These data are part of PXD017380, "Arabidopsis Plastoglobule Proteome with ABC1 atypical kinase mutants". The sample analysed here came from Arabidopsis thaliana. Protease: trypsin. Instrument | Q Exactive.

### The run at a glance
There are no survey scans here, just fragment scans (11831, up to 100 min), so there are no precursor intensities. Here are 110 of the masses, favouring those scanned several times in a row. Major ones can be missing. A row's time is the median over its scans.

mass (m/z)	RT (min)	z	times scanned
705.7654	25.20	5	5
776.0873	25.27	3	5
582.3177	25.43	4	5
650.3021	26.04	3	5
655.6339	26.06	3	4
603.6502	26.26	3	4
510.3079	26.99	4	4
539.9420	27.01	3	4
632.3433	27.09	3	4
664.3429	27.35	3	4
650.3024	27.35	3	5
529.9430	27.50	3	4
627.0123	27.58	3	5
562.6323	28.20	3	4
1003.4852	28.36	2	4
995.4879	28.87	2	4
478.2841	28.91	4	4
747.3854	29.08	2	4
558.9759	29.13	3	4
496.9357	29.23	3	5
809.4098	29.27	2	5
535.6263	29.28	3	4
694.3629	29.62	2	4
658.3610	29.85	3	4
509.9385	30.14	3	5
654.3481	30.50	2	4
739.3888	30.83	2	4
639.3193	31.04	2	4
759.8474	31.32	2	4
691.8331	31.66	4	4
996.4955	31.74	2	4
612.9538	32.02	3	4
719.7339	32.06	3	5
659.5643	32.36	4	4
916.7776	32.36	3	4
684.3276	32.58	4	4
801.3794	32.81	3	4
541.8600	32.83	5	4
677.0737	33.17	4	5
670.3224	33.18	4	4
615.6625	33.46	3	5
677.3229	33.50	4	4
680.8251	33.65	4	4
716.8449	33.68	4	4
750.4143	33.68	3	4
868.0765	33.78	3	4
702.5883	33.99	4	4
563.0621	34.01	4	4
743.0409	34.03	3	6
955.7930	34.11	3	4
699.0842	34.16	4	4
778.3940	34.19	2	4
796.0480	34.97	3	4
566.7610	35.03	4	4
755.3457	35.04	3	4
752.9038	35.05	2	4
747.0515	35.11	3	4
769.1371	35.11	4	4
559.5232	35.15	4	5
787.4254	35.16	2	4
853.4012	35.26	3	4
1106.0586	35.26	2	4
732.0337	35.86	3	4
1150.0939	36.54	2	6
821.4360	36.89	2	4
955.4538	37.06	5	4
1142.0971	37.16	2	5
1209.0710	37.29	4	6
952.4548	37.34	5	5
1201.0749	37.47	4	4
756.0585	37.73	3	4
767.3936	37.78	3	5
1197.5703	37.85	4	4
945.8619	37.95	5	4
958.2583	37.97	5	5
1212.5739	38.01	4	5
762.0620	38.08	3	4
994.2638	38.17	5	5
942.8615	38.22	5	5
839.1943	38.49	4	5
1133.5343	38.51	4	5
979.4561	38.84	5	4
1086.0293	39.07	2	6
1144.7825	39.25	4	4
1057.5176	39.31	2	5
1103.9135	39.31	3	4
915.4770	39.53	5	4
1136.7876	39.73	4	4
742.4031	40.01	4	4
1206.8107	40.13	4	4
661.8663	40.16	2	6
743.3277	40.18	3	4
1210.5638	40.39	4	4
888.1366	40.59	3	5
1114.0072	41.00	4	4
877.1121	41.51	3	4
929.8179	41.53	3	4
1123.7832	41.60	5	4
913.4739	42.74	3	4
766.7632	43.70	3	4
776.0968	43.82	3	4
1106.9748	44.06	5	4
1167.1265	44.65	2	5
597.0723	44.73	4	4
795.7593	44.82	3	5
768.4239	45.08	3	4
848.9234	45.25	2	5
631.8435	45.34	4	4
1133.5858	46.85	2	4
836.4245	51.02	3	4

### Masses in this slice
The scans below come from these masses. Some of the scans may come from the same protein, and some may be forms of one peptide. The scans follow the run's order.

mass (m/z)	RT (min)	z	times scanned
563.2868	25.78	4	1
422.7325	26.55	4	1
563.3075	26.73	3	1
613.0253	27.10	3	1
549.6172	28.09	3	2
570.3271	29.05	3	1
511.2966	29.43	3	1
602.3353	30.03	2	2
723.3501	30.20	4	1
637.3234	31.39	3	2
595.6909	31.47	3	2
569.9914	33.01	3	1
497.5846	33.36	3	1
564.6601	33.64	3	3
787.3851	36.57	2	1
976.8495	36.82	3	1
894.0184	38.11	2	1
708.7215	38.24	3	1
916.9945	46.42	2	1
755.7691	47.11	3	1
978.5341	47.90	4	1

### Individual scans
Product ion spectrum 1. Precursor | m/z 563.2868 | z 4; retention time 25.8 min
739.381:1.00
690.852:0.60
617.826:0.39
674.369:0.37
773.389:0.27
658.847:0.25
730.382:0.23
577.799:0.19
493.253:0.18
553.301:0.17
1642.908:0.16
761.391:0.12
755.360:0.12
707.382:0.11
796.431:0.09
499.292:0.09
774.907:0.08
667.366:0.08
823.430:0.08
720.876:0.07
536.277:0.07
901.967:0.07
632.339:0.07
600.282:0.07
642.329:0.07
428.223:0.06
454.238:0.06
Assignments:
536.277	y4
577.799	y9++
642.329	y10++ +E
690.852	y11++ +P
739.381	y12++ +P
493.253	y12+++
774.907	y13++ +A
773.389	b8
707.382	y12-CH4SO++
730.382	y12-H2O++
755.360	b8-H2O
Shortlist:
1) ADSVSKNAPPEFQNTKLM[Oxidation]TR (0.90)
Source protein: Oxygen-evolving enhancer protein 1-1, chloroplastic (PSBO1, P23321)

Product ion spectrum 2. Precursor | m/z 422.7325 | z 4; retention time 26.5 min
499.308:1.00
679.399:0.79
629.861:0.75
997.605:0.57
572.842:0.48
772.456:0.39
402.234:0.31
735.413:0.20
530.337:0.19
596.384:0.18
Assignments:
402.234	y4
530.337	y5 +K
772.456	y7 +LE
997.605	y9 +PK
499.308	y9++
572.842	y10++ +F
629.861	y11++ +N
679.399	y12++ +V
735.413	y13-NH3++
Shortlist:
1) SGGEVNFPKLEKPTGK (0.90)
Source protein: At3g63160 (OEP6, Q9M1X3)

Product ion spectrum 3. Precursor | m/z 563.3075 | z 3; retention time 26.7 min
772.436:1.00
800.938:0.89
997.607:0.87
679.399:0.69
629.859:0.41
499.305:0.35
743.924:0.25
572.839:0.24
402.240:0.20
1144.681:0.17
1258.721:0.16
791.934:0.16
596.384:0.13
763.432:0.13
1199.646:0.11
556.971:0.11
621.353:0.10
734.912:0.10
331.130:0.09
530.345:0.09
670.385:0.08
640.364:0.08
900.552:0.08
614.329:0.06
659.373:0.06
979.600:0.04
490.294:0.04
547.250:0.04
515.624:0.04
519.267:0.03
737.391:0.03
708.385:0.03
Same neutral mass as scan 2, at another charge and at about the same time. Shared peaks include that scan's y4, y9, y9++, y10++, y11++ and y12++.
Assignments:
402.240	y4
659.373	y6 +EK
900.552	y8 +KL
997.607	y9 +P
499.305	y9++
1144.681	y10 +F
572.839	y10++
1258.721	y11 +N
629.859	y11++
679.399	y12++ +V
743.924	y13++ +E
772.436	y14++ +G
800.938	y15++ +G
331.130	b4
979.600	y9-H2O
490.294	y9-H2O++
621.353	y11-NH3++
670.385	y12-H2O++
734.912	y13-H2O++
763.432	y14-H2O++
791.934	y15-H2O++
Shortlist:
1) SGGEVNFPKLEKPTGK (0.99)
Source protein: At3g63160 (OEP6, Q9M1X3)

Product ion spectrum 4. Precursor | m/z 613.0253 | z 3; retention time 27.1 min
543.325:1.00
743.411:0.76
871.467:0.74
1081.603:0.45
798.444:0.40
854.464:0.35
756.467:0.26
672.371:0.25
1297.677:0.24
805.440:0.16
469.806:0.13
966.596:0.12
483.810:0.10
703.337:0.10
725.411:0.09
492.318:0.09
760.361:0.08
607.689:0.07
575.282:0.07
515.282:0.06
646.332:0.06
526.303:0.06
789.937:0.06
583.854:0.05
Assignments:
543.325	y5
672.371	y6 +E
743.411	y7 +A
871.467	y8 +Q
1081.603	y10 +PL
1297.677	y12 +TD
798.444	y15++ +IGK
756.467	b7
966.596	b9 +PL
483.810	b9++
526.303	y5-NH3
789.937	y15-NH3++
Shortlist:
1) KLIGKTDPLQAEPGTIR (0.90)
Source protein: Nucleoside diphosphate kinase II, chloroplastic (NDPK2, O64903)

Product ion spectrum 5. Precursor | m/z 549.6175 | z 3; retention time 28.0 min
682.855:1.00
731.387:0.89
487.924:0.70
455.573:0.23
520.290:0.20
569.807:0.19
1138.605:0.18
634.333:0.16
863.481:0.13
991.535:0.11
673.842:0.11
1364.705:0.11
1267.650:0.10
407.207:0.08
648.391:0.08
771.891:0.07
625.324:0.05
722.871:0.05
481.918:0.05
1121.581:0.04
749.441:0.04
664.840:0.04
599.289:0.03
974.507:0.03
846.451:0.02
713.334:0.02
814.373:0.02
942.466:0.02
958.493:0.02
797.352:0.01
Assignments:
407.207	y3 +MTR
520.290	y4 +L
648.391	y5 +K
749.441	y6 +T
863.481	y7 +N
991.535	y8 +Q
1138.605	y9 +F
569.807	y9++
1267.650	y10 +E
634.333	y10++
1364.705	y11 +P
682.855	y11++
455.573	y11+++
731.387	y12++ +P
487.924	y12+++
846.451	y7-NH3
974.507	y8-NH3
1121.581	y9-NH3
625.324	y10-H2O++
673.842	y11-H2O++
722.871	y12-NH3++
Shortlist:
1) NAPPEFQNTKLMTR (0.99)
Source protein: Oxygen-evolving enhancer protein 1-1, chloroplastic (PSBO1, P23321)

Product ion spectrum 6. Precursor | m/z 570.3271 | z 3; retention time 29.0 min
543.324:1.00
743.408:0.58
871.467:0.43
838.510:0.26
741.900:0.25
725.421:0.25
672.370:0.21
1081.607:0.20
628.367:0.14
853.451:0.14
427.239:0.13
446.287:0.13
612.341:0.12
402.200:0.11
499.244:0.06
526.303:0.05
Against scan 4, the neutral mass is about 128.09 Da lighter. The peaks in common include scan 4's y5, y6, y7, y8 and y10. Moved by the same mass: that scan's b7 to 628.367 (b6 here), b9 to 838.510 (b8 here).
Assignments:
543.324	y5
672.370	y6 +E
743.408	y7 +A
871.467	y8 +Q
1081.607	y10 +PL
741.900	y14++
628.367	b6
725.421	b7 +P
838.510	b8 +L
526.303	y5-NH3
853.451	y8-H2O
402.200	internal GKTD
Shortlist:
1) LIGKTDPLQAEPGTIR (0.90)
Source protein: Nucleoside diphosphate kinase II, chloroplastic (NDPK2, O64903)

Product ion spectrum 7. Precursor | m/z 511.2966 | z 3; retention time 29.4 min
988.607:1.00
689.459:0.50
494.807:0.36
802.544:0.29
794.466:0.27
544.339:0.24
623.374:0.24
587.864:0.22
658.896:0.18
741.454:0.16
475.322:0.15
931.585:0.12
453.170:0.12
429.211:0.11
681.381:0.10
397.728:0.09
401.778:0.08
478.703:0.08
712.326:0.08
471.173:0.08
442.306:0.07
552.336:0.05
Assignments:
475.322	y4
689.459	y6 +TL
802.544	y7 +I
401.778	y7++
931.585	y8 +E
988.607	y9 +G
494.807	y9++
544.339	y10++ +V
587.864	y11++ +S
623.374	y12++ +A
658.896	y13++ +A
712.326	b8-H2O
442.306	internal TLKV
Shortlist:
1) NTAASVGEITLKVTK (0.99)
Source protein: Oxygen-evolving enhancer protein 1-1, chloroplastic (PSBO1, P23321)

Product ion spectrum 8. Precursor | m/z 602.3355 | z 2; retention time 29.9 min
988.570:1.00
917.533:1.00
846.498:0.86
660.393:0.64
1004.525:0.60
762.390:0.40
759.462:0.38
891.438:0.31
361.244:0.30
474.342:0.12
Assignments:
361.244	y3 +TLK
660.393	y6 +GEI
759.462	y7 +V
846.498	y8 +S
917.533	y9 +A
988.570	y10 +A
Shortlist:
1) NTAASVGEITLK (0.99)
Source protein: Oxygen-evolving enhancer protein 1-1, chloroplastic (PSBO1, P23321) (or a close relative)

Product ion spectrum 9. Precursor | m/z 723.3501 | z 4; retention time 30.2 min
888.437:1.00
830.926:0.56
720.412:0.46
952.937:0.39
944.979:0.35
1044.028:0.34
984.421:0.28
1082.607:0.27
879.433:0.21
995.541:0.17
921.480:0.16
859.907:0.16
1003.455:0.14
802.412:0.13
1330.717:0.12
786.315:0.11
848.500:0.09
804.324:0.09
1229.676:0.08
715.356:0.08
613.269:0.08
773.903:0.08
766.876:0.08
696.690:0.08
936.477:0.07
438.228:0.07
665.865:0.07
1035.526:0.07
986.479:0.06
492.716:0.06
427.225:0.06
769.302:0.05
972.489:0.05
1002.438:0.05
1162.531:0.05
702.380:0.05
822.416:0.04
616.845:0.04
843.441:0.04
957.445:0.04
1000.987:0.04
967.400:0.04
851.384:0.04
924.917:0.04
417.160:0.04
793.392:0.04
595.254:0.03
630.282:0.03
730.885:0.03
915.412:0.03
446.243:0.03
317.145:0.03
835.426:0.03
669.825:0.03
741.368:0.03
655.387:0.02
Assignments:
438.228	y4
720.412	y7 +PGK
848.500	y8 +K
1082.607	y10 +SF
1229.676	y11 +F
1330.717	y12 +T
665.865	y12++
773.903	y14++ +SE
802.412	y15++ +G
830.926	y16++ +G
888.437	y17++ +D
944.979	y18++ +I
1044.028	y20++ +PT
317.145	b4
630.282	b7 +ANQ
804.324	b8 +C[Propionamide]
1002.438	b10 +PT
915.412	b27+++
793.392	y15-H2O++
822.416	y16-NH3++
879.433	y17-H2O++
936.477	y18-NH3++
986.479	y19-H2O++
1035.526	y20-NH3++
613.269	b7-NH3
786.315	b8-H2O
984.421	b10-H2O
446.243	internal PGKY
Shortlist:
1) GTGTANQC[Propionamide]PTIDGGSETFSFKPGKYAGK (0.90)
Source protein: Oxygen-evolving enhancer protein 1-1, chloroplastic (PSBO1, P23321)

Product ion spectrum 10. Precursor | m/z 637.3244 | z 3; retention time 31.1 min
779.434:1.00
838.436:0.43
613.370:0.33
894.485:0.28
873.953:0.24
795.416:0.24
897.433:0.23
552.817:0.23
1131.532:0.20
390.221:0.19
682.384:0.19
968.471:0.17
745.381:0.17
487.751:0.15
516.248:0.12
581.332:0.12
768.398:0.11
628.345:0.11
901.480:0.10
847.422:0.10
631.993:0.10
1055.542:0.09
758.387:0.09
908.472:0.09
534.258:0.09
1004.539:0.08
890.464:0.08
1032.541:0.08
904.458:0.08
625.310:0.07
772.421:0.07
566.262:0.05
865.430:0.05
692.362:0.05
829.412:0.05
Assignments:
581.332	y5
682.384	y6 +T
779.434	y7 +P
390.221	y7++
908.472	y8 +E
1055.542	y9 +F
838.436	y14++
873.953	y15++ +A
1131.532	b9
566.262	b9++
890.464	y8-H2O
865.430	y15-NH3++
534.258	internal PTSFT
Shortlist:
1) YAGKKFC[Carbamidomethyl]FEPTSFTVK (0.90)
Source protein: Oxygen-evolving enhancer protein 1-1, chloroplastic (PSBO1, P23321)

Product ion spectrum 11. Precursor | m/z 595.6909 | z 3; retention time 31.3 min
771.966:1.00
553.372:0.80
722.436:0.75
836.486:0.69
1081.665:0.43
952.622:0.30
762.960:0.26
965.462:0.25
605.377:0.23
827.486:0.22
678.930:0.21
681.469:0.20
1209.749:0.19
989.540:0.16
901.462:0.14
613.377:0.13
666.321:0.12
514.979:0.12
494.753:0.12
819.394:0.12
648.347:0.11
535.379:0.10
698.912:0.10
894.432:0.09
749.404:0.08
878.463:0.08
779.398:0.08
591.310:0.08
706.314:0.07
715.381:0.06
Assignments:
553.372	y5
681.469	y6 +K
952.622	y9 +GTL
1081.665	y10 +E
1209.749	y11 +K
605.377	y11++
722.436	y13++ +SF
771.966	y14++ +V
514.979	y14+++
836.486	y15++ +E
762.960	y14-H2O++
827.486	y15-H2O++
Shortlist:
1) IEVSFKEGTLKPPVIK (0.99)
Source protein: Probable plastid-lipid-associated protein 3, chloroplastic (PAP3, O82291)

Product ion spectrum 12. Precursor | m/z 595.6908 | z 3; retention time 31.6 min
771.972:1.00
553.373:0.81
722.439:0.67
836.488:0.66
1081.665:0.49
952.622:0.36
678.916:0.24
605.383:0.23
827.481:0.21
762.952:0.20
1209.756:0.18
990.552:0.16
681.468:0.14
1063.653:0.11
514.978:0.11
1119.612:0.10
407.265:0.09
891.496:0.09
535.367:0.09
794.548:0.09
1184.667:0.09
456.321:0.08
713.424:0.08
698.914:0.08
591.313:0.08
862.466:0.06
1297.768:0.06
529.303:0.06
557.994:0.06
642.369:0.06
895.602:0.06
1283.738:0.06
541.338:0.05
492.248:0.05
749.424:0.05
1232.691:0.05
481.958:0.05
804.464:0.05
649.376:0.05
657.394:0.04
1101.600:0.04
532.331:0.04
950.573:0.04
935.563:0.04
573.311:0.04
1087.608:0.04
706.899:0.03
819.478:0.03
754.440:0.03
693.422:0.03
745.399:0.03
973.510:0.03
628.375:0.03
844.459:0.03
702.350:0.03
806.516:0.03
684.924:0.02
Same precursor as scan 11 and at about the same time. Recurring here: scan 11's y9, y10, y11, y11++, y13++, y14++, y14+++ and y15++.
Assignments:
456.321	y4
553.373	y5 +P
681.468	y6 +K
794.548	y7 +L
895.602	y8 +T
952.622	y9 +G
1081.665	y10 +E
541.338	y10++
1209.756	y11 +K
605.383	y11++
678.916	y12++ +F
722.439	y13++ +S
481.958	y13+++
771.972	y14++ +V
514.978	y14+++
836.488	y15++ +E
557.994	y15+++
1232.691	b11
1063.653	y10-H2O
532.331	y10-H2O++
713.424	y13-H2O++
762.952	y14-H2O++
827.481	y15-H2O++
973.510	b9-H2O
754.440	b14-H2O++
407.265	internal PPVI
492.248	internal SFKE
Shortlist:
1) IEVSFKEGTLKPPVIK (0.99)
Source protein: Probable plastid-lipid-associated protein 3, chloroplastic (PAP3, O82291)

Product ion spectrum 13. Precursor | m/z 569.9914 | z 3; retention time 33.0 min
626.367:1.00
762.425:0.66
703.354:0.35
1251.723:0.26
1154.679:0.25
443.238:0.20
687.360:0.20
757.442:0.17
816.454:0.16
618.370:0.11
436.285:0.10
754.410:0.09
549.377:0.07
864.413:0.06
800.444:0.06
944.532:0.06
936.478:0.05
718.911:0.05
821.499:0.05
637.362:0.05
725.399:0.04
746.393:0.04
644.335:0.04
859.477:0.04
Assignments:
443.238	y4
703.354	y6 +P[Oxidation]F
944.532	y8 +KL
1154.679	y10 +PL
1251.723	y11 +P
626.367	y11++
718.911	y13++ +GQ
762.425	y14++ +S
549.377	internal PPLKL
Shortlist:
1) ALSGQPPLKLP[Oxidation]FPGNR (0.30)
2) ALSGQPPLKLPFP[Oxidation]GNR (0.05)
3) something else (0.65)
The peaks do not settle the modification site.
Source protein: Probable plastid-lipid-associated protein 3, chloroplastic (PAP3, O82291), if the peptide is right

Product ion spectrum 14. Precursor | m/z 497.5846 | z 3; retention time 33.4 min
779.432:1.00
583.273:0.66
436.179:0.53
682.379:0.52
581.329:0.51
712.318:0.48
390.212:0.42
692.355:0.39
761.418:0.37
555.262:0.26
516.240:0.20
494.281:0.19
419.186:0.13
Against scan 10, this peptide measures about 419.22 Da lighter. Recurring here: scan 10's y5, y6, y7 and y7++. Shifted by that mass: scan 10's b9 to 712.318 (b5 here).
Assignments:
581.329	y5
682.379	y6 +T
779.432	y7 +P
390.212	y7++
583.273	b4
712.318	b5 +E
761.418	y7-H2O
Shortlist:
1) KFC[Carbamidomethyl]FEPTSFTVK (0.90)
Source protein: Oxygen-evolving enhancer protein 1-1, chloroplastic (PSBO1, P23321) (or a close relative)

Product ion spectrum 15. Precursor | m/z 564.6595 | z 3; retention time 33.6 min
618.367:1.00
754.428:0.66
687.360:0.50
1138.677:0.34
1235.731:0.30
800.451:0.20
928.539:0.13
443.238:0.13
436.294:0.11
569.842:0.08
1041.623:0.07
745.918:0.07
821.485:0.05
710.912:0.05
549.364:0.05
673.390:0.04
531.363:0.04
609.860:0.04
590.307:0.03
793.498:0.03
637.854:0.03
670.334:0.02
Assignments:
443.238	y4
590.307	y5 +F
687.360	y6 +P
800.451	y7 +L
928.539	y8 +K
1041.623	y9 +L
1138.677	y10 +P
569.842	y10++
1235.731	y11 +P
618.367	y11++
710.912	y13++ +GQ
754.428	y14++ +S
670.334	y6-NH3
609.860	y11-NH3++
745.918	y14-NH3++
436.294	internal PPLK
Shortlist:
1) ALSGQPPLKLPFPGNR (0.99)
Source protein: Probable plastid-lipid-associated protein 3, chloroplastic (PAP3, O82291)

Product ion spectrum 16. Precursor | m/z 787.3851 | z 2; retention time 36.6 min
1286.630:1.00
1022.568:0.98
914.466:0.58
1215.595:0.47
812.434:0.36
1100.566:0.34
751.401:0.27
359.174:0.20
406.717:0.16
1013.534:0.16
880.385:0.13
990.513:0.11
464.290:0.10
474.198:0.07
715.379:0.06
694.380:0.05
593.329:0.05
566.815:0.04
Assignments:
464.290	y4
593.329	y5 +E
694.380	y6 +T
751.401	y7 +G
914.466	y8 +Y
1013.534	y9 +V
1100.566	y10 +S
1215.595	y11 +D
1286.630	y12 +A
359.174	b3 +C[Propionamide]LA
474.198	b4 +D
880.385	b8
Shortlist:
1) C[Propionamide]LADSVYGTELGFK (0.75)
2) something else (0.25)
Source protein: Probable plastid-lipid-associated protein 3, chloroplastic (PAP3, O82291), if the peptide is right

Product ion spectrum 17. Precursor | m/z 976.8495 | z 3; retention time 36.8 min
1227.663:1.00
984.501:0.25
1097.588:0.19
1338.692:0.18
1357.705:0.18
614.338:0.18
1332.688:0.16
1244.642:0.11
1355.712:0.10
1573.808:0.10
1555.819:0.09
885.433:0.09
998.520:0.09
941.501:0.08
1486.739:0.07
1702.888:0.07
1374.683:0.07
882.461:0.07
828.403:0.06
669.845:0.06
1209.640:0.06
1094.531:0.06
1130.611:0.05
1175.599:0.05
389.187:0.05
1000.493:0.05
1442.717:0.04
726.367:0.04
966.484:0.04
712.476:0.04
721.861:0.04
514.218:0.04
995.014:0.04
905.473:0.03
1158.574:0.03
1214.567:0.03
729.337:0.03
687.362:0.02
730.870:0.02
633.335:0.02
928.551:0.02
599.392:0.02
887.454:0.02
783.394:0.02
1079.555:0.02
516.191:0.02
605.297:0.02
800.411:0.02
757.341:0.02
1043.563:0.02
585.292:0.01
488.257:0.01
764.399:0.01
Assignments:
599.392	y6
712.476	y7 +L
928.551	y9 +TD
1043.563	y10 +D
1130.611	y11 +S
1227.663	y12 +P
614.338	y12++
1355.712	y13 +Q
1555.819	y15 +SL
729.337	b7
828.403	b8 +V
941.501	b9 +I
998.520	b10 +G
1097.588	b11 +V
1244.642	b12 +F
687.362	b13++ +E
730.870	b14++ +S
1573.808	b15 +L
1209.640	y12-H2O
1338.692	y13-NH3
669.845	y13-NH3++
1079.555	b11-H2O
1442.717	b14-H2O
721.861	b14-H2O++
514.218	internal PETGE
Shortlist:
1) SKPETGEVIGVFESLQPSDTDLGAKVPK (0.99)
Source protein: Oxygen-evolving enhancer protein 1-1, chloroplastic (PSBO1, P23321) (or a close relative)

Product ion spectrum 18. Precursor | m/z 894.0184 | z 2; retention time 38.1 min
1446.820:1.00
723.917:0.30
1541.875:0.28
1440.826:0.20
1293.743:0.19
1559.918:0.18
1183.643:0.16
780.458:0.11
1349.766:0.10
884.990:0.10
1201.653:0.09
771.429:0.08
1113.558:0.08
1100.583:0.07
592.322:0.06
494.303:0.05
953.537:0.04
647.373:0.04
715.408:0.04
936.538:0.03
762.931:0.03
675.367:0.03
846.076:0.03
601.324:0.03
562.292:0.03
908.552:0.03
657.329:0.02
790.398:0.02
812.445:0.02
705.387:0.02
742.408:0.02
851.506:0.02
Assignments:
494.303	y4
851.506	y7 +PFL
1349.766	y12
1446.820	y13 +P
723.917	y13++
1559.918	y14 +L
780.458	y14++
936.538	b9
1293.743	b12 +PFL
647.373	b12++
1440.826	b13 +F
1541.875	b14 +T
771.429	b14++
715.408	y13-NH3++
762.931	b14-NH3++
812.445	b15-NH3++
Shortlist:
1) VQLPGGERVPFLFTVK (0.90)
Source protein: Oxygen-evolving enhancer protein 1-1, chloroplastic (PSBO1, P23321) (or a close relative)

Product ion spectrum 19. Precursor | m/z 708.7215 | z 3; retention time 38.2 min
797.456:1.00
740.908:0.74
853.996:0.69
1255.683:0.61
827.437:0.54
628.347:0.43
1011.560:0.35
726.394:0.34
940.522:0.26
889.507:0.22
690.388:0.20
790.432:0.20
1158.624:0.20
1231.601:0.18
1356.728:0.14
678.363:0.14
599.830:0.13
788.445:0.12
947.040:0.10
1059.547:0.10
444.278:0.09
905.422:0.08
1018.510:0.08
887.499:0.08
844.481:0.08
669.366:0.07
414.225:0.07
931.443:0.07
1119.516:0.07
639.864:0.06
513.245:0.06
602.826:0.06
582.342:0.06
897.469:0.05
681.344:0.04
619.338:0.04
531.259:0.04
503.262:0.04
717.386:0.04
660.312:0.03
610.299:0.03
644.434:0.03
Assignments:
444.278	y7++
639.864	y10++ +YLD
690.388	y11++ +T
740.908	y12++ +T
797.456	y13++ +L
853.996	y14++ +L
947.040	y15++ +W
531.259	b5
788.445	y13-H2O++
513.245	b5-H2O
503.262	a5
Shortlist:
1) GSSWLLTTYLDKDLRISR (0.90)
Source protein: Probable plastid-lipid-associated protein 3, chloroplastic (PAP3, O82291)

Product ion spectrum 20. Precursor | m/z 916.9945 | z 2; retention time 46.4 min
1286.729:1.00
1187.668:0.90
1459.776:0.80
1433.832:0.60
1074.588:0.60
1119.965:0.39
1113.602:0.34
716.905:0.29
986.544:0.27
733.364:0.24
Assignments:
1074.588	y10
1187.668	y11 +L
1286.729	y12 +V
986.544	b10
1459.776	b15
Shortlist:
1) GDGGLFVLAREGSSLLEL (0.90)
Source protein: Probable plastid-lipid-associated protein 3, chloroplastic (PAP3, O82291)

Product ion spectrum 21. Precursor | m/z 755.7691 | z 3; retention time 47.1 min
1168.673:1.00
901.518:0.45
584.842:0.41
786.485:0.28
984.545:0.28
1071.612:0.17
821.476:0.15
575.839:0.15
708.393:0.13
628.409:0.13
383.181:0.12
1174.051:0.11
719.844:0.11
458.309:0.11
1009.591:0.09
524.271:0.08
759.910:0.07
Assignments:
458.309	y4
628.409	y6 +GL
786.485	y8 +GT
901.518	y9 +D
1071.612	y11 +GI
1168.673	y12 +P
584.842	y12++
708.393	b7
821.476	b8 +L
984.545	b9 +Y
575.839	y12-H2O++
524.271	internal PESPL
Shortlist:
1) APESPLLLYLPGIDGTGLGLIR (0.90)
Source protein: Esterase/lipase/thioesterase family protein (ELT4, Q9FLL7)

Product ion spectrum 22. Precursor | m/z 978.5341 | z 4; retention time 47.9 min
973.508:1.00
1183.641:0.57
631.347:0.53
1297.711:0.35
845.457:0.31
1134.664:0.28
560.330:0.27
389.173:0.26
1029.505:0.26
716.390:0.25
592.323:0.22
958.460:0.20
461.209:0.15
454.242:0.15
Assignments:
631.347	y6
845.457	y8 +DV
973.508	y9 +Q
1183.641	y11 +PL
592.323	y11++
1297.711	y12 +N
389.173	b4
Shortlist:
1) SSVDLPESVGVFGQQISLSLLKQSLNPLQDVAANISR selected as M+1 (0.60)
2) something else (0.40)
Source protein: Probable plastid-lipid-associated protein 3, chloroplastic (PAP3, O82291), if the peptide is right

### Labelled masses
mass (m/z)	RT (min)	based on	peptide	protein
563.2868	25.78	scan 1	ADSVSKNAPPEFQNTKLM[Oxidation]TR	PSBO1
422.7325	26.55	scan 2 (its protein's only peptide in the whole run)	SGGEVNFPKLEKPTGK	OEP6 (rests on one peptide)
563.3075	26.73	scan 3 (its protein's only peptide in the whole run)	SGGEVNFPKLEKPTGK	OEP6 (rests on one peptide)
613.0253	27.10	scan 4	KLIGKTDPLQAEPGTIR	NDPK2
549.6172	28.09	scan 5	NAPPEFQNTKLMTR	PSBO1
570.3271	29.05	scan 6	LIGKTDPLQAEPGTIR	NDPK2
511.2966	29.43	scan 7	NTAASVGEITLKVTK	PSBO1
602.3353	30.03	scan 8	NTAASVGEITLK	PSBO1 (or a close relative)
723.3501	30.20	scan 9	GTGTANQC[Propionamide]PTIDGGSETFSFKPGKYAGK	PSBO1
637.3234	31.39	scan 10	YAGKKFC[Carbamidomethyl]FEPTSFTVK	PSBO1
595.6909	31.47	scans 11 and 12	IEVSFKEGTLKPPVIK	PAP3
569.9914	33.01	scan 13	ALSGQPPLKLP[Oxidation]FPGNR (only a guess)	PAP3, if the peptide is right
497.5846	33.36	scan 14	KFC[Carbamidomethyl]FEPTSFTVK	PSBO1 (or a close relative)
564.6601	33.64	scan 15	ALSGQPPLKLPFPGNR	PAP3
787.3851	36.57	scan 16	C[Propionamide]LADSVYGTELGFK (uncertain)	PAP3, if the peptide is right
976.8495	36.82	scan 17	SKPETGEVIGVFESLQPSDTDLGAKVPK	PSBO1 (or a close relative)
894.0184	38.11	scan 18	VQLPGGERVPFLFTVK	PSBO1 (or a close relative)
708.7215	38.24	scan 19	GSSWLLTTYLDKDLRISR	PAP3
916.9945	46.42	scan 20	GDGGLFVLAREGSSLLEL	PAP3
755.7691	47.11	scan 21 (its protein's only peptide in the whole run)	APESPLLLYLPGIDGTGLGLIR	ELT4 (rests on one peptide)
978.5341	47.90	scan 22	SSVDLPESVGVFGQQISLSLLKQSLNPLQDVAANISR selected as M+1 (uncertain)	PAP3, if the peptide is right

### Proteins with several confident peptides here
- Scans 1, 5, 7, 8, 9, 10, 14, 17 and 18: 9 peptides of Oxygen-evolving enhancer protein 1-1, chloroplastic (PSBO1, P23321). These scans cover residues 107-166, 201-216 and 277-319 of its 332 residues. 4 of the peptides could also come from a close relative.
- Scans 4 and 6: 2 peptides of Nucleoside diphosphate kinase II, chloroplastic (NDPK2, O64903). These scans cover residues 168-184 of its 231 residues.
- Scans 11, 12, 15, 19 and 20: 4 peptides of Probable plastid-lipid-associated protein 3, chloroplastic (PAP3, O82291). These scans cover residues 272-287 and 325-376 of its 376 residues. Scans 13, 16 and 22 may belong here too.